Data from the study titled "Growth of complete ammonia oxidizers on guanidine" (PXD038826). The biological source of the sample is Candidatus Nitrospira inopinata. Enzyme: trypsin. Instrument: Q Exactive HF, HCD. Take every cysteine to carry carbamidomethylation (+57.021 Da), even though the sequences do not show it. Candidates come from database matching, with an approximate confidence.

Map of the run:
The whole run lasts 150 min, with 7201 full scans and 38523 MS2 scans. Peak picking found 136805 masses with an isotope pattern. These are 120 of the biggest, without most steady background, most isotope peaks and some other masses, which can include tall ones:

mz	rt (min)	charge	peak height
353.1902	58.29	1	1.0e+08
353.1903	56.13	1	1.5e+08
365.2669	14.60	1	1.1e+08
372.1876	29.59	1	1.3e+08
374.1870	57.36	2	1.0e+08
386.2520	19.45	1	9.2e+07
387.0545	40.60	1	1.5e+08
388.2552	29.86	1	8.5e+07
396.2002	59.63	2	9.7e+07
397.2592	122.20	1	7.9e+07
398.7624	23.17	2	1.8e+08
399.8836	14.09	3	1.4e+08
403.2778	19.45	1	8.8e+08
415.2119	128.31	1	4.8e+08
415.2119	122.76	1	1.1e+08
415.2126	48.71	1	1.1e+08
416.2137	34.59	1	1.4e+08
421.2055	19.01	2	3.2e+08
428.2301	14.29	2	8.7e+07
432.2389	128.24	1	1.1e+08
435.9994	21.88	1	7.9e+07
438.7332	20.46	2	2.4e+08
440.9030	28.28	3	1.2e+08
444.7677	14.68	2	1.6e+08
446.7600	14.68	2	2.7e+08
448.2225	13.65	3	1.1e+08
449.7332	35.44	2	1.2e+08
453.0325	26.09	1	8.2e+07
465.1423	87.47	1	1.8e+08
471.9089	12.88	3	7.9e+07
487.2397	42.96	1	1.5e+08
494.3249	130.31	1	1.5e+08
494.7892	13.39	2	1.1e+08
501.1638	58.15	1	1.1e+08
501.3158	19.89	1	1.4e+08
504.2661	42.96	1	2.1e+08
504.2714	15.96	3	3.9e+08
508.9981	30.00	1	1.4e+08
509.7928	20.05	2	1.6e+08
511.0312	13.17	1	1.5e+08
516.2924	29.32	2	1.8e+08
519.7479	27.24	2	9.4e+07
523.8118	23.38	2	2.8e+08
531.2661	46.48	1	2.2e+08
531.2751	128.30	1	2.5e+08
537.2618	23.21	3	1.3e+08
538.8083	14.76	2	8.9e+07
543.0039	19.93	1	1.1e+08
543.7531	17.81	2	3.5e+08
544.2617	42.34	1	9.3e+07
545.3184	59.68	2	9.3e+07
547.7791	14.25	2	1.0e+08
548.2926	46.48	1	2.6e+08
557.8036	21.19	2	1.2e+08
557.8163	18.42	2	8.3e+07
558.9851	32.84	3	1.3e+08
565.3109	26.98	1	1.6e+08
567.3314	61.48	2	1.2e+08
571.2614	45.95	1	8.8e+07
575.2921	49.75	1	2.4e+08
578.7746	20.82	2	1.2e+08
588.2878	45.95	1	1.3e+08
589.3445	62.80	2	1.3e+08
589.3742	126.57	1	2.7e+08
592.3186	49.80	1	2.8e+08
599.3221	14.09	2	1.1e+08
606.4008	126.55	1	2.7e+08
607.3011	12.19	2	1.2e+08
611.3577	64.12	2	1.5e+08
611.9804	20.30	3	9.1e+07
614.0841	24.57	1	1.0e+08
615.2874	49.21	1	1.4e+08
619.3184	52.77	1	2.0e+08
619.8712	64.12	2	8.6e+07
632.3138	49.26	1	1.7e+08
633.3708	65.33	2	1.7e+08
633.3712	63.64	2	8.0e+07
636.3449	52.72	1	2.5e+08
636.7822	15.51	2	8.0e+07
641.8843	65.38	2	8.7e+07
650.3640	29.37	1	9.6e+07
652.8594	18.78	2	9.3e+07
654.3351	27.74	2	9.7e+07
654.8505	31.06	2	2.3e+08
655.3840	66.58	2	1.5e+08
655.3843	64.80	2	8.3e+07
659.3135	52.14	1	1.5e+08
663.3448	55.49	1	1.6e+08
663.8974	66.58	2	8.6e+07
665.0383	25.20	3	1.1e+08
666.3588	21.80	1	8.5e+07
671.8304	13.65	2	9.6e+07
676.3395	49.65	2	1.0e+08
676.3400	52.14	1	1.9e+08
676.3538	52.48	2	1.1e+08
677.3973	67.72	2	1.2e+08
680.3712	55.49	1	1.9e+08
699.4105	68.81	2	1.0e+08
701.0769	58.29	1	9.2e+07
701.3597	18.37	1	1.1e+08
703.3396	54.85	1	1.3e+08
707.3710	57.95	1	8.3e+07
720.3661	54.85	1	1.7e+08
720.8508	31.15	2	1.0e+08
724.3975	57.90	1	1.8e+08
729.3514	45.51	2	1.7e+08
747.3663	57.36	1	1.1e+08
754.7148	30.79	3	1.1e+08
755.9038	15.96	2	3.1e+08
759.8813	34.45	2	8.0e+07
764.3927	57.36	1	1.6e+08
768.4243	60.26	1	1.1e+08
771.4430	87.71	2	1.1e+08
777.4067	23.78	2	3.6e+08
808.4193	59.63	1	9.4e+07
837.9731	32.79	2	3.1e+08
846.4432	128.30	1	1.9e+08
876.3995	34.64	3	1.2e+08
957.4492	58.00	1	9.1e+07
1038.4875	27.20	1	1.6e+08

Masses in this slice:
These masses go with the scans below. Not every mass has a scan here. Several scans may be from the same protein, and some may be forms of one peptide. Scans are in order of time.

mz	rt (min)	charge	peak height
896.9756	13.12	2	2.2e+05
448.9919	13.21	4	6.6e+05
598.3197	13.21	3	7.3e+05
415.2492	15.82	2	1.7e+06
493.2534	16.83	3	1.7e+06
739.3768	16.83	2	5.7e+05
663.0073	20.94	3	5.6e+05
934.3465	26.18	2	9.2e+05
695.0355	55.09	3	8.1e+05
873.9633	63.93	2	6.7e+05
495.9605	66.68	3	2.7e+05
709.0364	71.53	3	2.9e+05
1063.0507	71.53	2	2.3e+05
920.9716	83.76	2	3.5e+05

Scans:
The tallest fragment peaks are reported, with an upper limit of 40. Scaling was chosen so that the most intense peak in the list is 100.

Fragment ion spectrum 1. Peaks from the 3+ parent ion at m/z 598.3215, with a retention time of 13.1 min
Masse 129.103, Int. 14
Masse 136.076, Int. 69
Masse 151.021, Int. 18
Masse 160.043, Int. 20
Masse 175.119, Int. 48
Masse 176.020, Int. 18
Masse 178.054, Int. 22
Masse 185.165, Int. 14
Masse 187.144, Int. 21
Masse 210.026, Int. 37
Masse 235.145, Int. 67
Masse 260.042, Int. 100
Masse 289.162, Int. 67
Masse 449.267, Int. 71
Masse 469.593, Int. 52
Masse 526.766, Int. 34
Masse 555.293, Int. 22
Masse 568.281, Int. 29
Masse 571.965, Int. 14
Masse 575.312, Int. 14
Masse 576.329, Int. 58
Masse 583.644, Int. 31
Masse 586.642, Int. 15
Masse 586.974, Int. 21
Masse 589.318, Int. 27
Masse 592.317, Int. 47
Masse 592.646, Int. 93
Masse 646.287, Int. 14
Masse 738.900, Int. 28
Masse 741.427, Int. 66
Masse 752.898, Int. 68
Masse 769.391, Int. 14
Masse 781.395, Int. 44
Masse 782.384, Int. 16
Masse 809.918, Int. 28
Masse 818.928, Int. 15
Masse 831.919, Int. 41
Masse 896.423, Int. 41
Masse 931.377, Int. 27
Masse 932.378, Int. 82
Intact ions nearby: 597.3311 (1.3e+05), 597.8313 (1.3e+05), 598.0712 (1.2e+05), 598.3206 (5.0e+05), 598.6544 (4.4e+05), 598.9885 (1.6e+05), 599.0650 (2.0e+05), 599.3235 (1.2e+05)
Plausible peptides: {"LTGDRTHDRPLLENR": 0.90}
Matched peaks:
- 175.119: y1 +R
- 289.162: y2 +N
- 741.427: y6
- 449.267: y7++ +R
- 575.312: y9++ +HD
- 781.395: b7
- 896.423: b8 +D
- 526.766: b9++ +R
- 752.898: b13++
- 809.918: b14++ +N
- 831.919: y14-NH3++
- 187.144: a2
- 592.317: prec-H2O+++
- 592.646: prec-NH3+++

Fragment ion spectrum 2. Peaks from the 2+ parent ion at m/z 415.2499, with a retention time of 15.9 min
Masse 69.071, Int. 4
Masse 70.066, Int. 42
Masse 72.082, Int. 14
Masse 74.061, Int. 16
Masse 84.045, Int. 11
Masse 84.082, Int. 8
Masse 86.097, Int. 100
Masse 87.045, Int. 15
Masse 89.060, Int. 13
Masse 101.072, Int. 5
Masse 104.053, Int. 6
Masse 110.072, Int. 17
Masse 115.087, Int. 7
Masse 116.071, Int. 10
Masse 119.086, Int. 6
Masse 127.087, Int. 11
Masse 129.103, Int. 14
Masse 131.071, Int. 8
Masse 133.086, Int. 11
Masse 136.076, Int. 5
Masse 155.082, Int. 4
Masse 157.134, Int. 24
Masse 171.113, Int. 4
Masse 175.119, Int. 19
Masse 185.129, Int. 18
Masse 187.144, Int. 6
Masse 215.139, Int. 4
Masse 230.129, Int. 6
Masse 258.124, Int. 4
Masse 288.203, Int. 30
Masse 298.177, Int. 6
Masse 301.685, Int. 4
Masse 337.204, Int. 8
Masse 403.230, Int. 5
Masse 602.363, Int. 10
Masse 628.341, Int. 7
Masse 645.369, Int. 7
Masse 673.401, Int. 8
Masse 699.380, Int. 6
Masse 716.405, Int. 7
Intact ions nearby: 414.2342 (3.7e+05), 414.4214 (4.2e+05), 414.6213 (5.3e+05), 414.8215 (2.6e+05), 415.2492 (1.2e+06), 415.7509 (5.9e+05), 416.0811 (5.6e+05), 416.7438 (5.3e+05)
Plausible peptides: {"IAAK[Carbamyl]DLR": 0.85}
Matched peaks:
- 175.119: y1 +R
- 288.203: y2 +L
- 403.230: y3 +D
- 645.369: y5 +AK[Carbamyl]
- 716.405: y6 +A
- 185.129: b2 +IA
- 628.341: y5-NH3
- 699.380: y6-NH3
- 157.134: a2
- 86.097: imm(L/I)

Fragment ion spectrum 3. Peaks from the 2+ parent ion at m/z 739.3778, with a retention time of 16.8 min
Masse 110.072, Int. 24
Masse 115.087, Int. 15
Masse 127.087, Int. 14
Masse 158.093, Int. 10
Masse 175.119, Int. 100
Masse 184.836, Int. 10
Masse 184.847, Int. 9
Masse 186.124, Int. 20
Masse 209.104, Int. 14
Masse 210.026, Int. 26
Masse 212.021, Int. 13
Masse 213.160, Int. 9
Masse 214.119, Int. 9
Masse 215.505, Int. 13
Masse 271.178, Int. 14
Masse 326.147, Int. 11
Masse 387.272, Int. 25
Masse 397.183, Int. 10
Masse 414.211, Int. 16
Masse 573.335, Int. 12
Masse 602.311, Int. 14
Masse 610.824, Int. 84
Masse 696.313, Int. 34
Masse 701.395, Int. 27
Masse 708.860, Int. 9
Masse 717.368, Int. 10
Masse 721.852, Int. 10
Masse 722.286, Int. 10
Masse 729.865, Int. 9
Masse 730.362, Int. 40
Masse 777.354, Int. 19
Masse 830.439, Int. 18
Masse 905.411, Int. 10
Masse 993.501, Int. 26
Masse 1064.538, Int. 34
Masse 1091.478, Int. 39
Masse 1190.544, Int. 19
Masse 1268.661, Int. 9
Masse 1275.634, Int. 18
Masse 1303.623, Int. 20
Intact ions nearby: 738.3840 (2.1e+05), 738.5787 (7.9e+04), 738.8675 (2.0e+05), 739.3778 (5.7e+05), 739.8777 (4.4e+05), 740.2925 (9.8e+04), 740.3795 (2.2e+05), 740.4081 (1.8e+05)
Plausible peptides: {"AADRAYEQGEVLR": 0.99}
Matched peaks:
- 175.119: y1 +R
- 387.272: y3 +VL
- 573.335: y5 +GE
- 701.395: y6 +Q
- 830.439: y7 +E
- 993.501: y8 +Y
- 1064.538: y9 +A
- 610.824: y10++ +R
- 414.211: b4
- 777.354: b7 +AYE
- 905.411: b8 +Q
- 1091.478: b10 +GE
- 1190.544: b11 +V
- 1303.623: b12 +L
- 158.093: y1-NH3
- 271.178: y2-NH3
- 602.311: y10-NH3++
- 397.183: b4-NH3
- 115.087: a2
- 1275.634: a12
- 730.362: prec-H2O++
- 213.160: int(VL)

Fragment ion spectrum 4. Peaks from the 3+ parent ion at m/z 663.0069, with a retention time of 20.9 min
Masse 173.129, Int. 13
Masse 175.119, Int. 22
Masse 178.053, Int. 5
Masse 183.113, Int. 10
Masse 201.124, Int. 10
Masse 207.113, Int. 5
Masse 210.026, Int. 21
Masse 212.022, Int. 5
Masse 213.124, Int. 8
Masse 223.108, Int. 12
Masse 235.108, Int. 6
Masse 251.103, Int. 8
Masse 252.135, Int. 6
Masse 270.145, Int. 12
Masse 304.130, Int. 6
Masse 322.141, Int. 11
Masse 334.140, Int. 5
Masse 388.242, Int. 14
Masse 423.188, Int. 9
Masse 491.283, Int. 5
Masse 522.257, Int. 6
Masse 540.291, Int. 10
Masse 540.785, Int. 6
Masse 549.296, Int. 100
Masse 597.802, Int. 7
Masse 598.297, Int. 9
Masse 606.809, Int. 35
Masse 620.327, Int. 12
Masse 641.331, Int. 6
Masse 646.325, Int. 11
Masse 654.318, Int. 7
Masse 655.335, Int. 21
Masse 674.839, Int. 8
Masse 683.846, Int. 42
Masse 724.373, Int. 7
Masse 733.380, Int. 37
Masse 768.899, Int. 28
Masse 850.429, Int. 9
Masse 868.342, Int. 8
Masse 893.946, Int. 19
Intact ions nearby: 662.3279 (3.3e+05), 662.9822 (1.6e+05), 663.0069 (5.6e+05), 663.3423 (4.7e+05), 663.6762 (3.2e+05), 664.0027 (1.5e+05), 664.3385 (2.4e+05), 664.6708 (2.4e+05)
Plausible peptides: {"VTSYAVGPN[Deamidated]GTIVHSDGRR": 0.98}
Matched peaks:
- 175.119: y1 +R
- 388.242: y3 +GR
- 549.296: y10++
- 606.809: y11++ +N[Deamidated]
- 655.335: y12++ +P
- 683.846: y13++ +G
- 733.380: y14++ +V
- 768.899: y15++ +A
- 850.429: y16++ +Y
- 893.946: y17++ +S
- 201.124: b2 +VT
- 522.257: b5 +SYA
- 540.291: y10-H2O++
- 540.785: y10-NH3++
- 597.802: y11-H2O++
- 598.297: y11-NH3++
- 646.325: y12-H2O++
- 674.839: y13-H2O++
- 724.373: y14-H2O++
- 183.113: b2-H2O
- 270.145: b3-H2O
- 173.129: a2
- 207.113: int(YA-CO)
- 223.108: int(SY-CO)
- 235.108: int(YA)
- 251.103: int(SY)
- 304.130: int(SYA-H2O)
- 322.141: int(SYA)
- 423.188: int(TSYA)

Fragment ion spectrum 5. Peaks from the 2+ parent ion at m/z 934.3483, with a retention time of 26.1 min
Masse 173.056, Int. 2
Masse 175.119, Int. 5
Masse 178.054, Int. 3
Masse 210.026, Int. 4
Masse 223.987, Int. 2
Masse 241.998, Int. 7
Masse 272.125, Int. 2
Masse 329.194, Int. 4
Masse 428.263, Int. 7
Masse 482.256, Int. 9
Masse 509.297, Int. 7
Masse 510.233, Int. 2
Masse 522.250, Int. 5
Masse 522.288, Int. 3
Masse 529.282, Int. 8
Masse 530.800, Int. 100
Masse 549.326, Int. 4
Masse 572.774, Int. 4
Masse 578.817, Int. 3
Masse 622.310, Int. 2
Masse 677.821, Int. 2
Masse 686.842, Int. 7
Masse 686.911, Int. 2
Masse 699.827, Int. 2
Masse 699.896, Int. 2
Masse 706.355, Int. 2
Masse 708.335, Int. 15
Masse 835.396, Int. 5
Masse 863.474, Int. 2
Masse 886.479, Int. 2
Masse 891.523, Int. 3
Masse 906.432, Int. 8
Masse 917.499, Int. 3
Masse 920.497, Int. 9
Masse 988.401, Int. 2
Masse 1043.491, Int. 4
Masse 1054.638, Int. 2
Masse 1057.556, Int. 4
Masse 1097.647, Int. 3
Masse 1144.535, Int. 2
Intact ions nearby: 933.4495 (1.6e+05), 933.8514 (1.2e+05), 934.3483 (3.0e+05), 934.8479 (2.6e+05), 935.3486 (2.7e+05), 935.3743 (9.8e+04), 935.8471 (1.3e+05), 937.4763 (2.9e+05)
Plausible peptides: unidentified

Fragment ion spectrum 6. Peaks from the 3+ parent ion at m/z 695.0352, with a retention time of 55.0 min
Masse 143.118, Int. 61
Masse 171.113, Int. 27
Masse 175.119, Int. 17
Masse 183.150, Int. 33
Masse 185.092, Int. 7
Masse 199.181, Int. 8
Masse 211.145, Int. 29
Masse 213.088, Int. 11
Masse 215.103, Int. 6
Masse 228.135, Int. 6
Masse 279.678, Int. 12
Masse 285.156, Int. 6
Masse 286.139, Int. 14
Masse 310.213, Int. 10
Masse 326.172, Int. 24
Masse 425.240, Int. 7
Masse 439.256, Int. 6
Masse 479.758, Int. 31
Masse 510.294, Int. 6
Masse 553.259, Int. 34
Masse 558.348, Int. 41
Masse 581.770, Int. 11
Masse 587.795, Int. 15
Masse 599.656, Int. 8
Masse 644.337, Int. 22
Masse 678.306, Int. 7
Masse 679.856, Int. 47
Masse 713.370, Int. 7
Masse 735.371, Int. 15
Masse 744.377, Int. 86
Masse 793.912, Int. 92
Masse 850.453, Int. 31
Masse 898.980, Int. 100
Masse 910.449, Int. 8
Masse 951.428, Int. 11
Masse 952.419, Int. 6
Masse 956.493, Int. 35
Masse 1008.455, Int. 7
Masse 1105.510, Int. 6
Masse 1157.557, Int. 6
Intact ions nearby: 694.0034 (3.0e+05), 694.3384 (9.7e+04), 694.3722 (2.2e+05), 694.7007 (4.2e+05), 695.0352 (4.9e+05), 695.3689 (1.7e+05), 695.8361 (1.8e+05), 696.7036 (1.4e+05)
Plausible peptides: {"AVDPLVEALTDEVGDVRQR isolated at M+1": 0.99}
Matched peaks:
- 175.119: y1 +R
- 558.348: y4 +VRQ
- 279.678: y4++
- 479.758: y8++
- 587.795: y10++ +TD
- 644.337: y11++ +L
- 679.856: y12++ +A
- 744.377: y13++ +E
- 793.912: y14++ +V
- 850.453: y15++ +L
- 898.980: y16++ +P
- 599.656: y16+++
- 956.493: y17++ +D
- 171.113: b2 +AV
- 286.139: b3 +D
- 713.370: y6-NH3
- 1157.557: y10-NH3
- 735.371: y13-H2O++
- 143.118: a2
- 183.150: int(PL-CO)
- 185.092: int(DP-CO)
- 211.145: int(PL)
- 213.088: int(DP)
- 215.103: int(VD)
- 310.213: int(PLV)
- 326.172: int(DPL)
- 425.240: int(VDPL)
- 439.256: int(PLVE)
- 510.294: int(PLVEA)

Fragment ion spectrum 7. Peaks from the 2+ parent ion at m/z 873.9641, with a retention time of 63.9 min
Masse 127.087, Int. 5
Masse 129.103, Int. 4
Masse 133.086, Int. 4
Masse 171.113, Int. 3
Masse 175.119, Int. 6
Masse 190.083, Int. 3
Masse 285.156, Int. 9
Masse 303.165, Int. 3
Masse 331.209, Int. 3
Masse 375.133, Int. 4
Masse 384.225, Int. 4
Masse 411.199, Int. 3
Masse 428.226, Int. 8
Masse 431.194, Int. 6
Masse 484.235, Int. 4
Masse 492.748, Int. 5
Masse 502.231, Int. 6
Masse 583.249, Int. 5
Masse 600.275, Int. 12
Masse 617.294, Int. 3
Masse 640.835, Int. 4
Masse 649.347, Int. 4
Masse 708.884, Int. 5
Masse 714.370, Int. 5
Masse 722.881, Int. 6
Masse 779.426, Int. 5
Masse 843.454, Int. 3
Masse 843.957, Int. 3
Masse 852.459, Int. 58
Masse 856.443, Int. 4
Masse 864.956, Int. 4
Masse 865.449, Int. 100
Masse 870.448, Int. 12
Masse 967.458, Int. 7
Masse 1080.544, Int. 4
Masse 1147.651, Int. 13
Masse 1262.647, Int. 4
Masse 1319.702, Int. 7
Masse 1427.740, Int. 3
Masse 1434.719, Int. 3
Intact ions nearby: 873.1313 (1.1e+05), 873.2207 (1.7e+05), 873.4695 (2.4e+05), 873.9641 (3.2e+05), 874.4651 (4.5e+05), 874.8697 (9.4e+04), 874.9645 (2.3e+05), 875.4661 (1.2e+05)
Plausible peptides: no reliable match

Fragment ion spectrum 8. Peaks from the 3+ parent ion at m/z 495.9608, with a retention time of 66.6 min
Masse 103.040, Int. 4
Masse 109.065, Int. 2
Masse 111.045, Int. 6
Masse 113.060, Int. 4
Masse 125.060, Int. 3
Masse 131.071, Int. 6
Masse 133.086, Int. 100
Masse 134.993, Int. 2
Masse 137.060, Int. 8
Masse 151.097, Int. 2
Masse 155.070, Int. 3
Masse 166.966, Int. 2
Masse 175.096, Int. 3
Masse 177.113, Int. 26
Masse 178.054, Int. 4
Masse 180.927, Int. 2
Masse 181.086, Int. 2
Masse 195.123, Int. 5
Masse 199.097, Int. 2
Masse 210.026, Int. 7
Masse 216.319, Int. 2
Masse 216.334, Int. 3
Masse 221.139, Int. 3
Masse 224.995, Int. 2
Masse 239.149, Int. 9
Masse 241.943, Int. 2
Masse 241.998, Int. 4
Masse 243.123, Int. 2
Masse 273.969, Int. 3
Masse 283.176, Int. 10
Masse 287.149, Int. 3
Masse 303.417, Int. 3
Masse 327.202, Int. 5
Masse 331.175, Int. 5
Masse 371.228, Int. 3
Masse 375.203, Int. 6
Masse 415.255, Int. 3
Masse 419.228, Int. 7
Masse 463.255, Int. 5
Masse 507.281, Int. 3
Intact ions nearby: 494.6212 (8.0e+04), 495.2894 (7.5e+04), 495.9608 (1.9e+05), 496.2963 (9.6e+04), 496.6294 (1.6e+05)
Plausible peptides: unidentified

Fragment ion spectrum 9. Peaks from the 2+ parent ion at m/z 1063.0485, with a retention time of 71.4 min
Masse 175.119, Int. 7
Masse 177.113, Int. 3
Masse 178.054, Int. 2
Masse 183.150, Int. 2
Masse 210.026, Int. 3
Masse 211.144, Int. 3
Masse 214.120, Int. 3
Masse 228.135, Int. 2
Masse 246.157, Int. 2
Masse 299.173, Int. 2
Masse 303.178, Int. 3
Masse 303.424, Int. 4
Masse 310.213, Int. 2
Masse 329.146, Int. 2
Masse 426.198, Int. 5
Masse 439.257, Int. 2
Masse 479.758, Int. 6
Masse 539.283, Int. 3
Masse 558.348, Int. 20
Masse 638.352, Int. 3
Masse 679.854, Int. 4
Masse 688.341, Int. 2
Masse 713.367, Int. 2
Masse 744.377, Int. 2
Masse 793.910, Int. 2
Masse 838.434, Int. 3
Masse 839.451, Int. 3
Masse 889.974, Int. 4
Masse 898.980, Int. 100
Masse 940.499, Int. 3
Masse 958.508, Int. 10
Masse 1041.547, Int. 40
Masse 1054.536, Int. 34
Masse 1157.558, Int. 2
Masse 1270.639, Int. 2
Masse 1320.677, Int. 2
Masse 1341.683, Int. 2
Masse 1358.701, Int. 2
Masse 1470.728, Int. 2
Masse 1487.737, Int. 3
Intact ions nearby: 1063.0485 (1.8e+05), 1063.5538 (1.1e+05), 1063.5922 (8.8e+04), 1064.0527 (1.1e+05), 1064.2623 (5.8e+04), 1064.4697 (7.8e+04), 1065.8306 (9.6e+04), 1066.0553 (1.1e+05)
Plausible peptides: {"[Carbamyl]-AVDPLVEALTDEVGDVRQR": 0.85}
Matched peaks:
- 175.119: y1 +R
- 303.178: y2 +Q
- 558.348: y4 +VR
- 958.508: y8
- 1358.701: y12
- 679.854: y12++
- 1487.737: y13 +E
- 744.377: y13++
- 793.910: y14++ +V
- 898.980: y16++ +PL
- 214.120: b2 +[Carbamyl]-AV
- 329.146: b3 +D
- 426.198: b4 +P
- 539.283: b5 +L
- 638.352: b6 +V
- 838.434: b8 +EA
- 713.367: y6-NH3
- 940.499: y8-H2O
- 1157.558: y10-NH3
- 1270.639: y11-NH3
- 1341.683: y12-NH3
- 1470.728: y13-NH3
- 889.974: y16-H2O++
- 1054.536: prec-NH3++
- 183.150: int(PL-CO)
- 211.144: int(PL)
- 310.213: int(PLV)
- 439.257: int(PLVE)

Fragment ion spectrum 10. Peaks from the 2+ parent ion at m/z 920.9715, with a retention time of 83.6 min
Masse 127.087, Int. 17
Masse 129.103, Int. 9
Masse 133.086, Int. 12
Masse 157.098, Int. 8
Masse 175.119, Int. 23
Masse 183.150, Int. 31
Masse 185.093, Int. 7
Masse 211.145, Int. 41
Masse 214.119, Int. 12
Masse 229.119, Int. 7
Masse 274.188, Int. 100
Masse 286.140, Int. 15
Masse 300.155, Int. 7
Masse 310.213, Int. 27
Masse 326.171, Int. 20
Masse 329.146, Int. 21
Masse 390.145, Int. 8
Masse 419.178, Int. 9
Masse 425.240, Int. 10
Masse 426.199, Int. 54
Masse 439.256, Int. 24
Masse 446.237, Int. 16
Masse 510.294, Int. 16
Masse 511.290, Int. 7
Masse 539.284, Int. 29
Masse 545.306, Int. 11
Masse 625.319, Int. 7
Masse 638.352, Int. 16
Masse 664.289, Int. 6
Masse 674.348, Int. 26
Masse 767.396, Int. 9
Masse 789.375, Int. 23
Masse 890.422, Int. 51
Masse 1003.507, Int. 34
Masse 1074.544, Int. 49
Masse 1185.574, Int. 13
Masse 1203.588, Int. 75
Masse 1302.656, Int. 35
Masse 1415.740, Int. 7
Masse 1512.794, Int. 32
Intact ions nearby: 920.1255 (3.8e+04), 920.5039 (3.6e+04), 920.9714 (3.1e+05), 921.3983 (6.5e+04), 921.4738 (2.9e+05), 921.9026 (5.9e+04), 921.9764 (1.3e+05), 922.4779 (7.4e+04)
Compared with scan 9, the neutral mass is about 284.15 Da lighter. The peaks in common include that scan's b2, b3, b4, b5, b6 and y1. Moved by the same mass: scan 9's y4 to 274.188 (y2 here), y8 to 674.348 (y6 here), y12 to 1074.544 (y10 here), y13 to 1203.588 (y11 here).
Plausible peptides: {"[Carbamyl]-AVDPLVEALTDEVGDVR": 0.90}
Matched peaks:
- 175.119: y1 +R
- 274.188: y2 +V
- 446.237: y4 +GD
- 545.306: y5 +V
- 674.348: y6 +E
- 789.375: y7 +D
- 890.422: y8 +T
- 1003.507: y9 +L
- 1074.544: y10 +A
- 1203.588: y11 +E
- 1302.656: y12 +V
- 1415.740: y13 +L
- 1512.794: y14 +P
- 214.119: b2 +[Carbamyl]-AV
- 329.146: b3 +D
- 426.199: b4 +P
- 539.284: b5 +L
- 638.352: b6 +V
- 767.396: b7 +E
- 1185.574: y11-H2O
- 511.290: a5
- 129.103: int(VG-CO)
- 157.098: int(VG)
- 183.150: int(PL-CO)
- 211.145: int(PL)
- 229.119: int(VE)
- 286.140: int(EVG)
- 300.155: int(VEA)
- 310.213: int(PLV)
- 326.171: int(DPL)
- 425.240: int(VDPL)
- 439.256: int(PLVE)
- 510.294: int(PLVEA)

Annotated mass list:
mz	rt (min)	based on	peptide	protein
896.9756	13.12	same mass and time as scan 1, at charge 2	LTGDRTHDRPLLENR	CHAT domain-containing protein (A0A0S4KVA3)
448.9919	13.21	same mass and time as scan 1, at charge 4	LTGDRTHDRPLLENR	CHAT domain-containing protein (A0A0S4KVA3)
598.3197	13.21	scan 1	LTGDRTHDRPLLENR	CHAT domain-containing protein (A0A0S4KVA3)
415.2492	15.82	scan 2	IAAK[Carbamyl]DLR	CHAT domain-containing protein (A0A0S4KVA3)
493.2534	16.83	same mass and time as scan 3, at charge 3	AADRAYEQGEVLR	CHAT domain-containing protein (A0A0S4KVA3)
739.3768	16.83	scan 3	AADRAYEQGEVLR	CHAT domain-containing protein (A0A0S4KVA3)
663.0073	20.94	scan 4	VTSYAVGPN[Deamidated]GTIVHSDGRR	CHAT domain-containing protein (A0A0S4KVA3)
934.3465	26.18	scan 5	unknown	-
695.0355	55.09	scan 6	AVDPLVEALTDEVGDVRQR isolated at M+1	HEAT repeat domain-containing protein (A0A0S4KN01)
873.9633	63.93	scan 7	unknown	-
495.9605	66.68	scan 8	unknown	-
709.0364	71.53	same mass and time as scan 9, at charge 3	[Carbamyl]-AVDPLVEALTDEVGDVRQR	HEAT repeat domain-containing protein (A0A0S4KN01)
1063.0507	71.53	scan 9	[Carbamyl]-AVDPLVEALTDEVGDVRQR	HEAT repeat domain-containing protein (A0A0S4KN01)
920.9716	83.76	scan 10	[Carbamyl]-AVDPLVEALTDEVGDVR	HEAT repeat domain-containing protein (A0A0S4KN01)

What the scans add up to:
- Scans 1, 2, 3 and 4: 4 peptides of CHAT domain-containing protein (NITINOP_0595, A0A0S4KVA3, Candidatus Nitrospira). These scans cover residues 176-194, 557-569, 652-658 and 1502-1516 of its 2601 residues.
- Scans 6, 9 and 10: 2 peptides of HEAT repeat domain-containing protein (NITINOP_0143, A0A0S4KN01, Candidatus Nitrospira). These scans cover residues 131-149 of its 236 residues.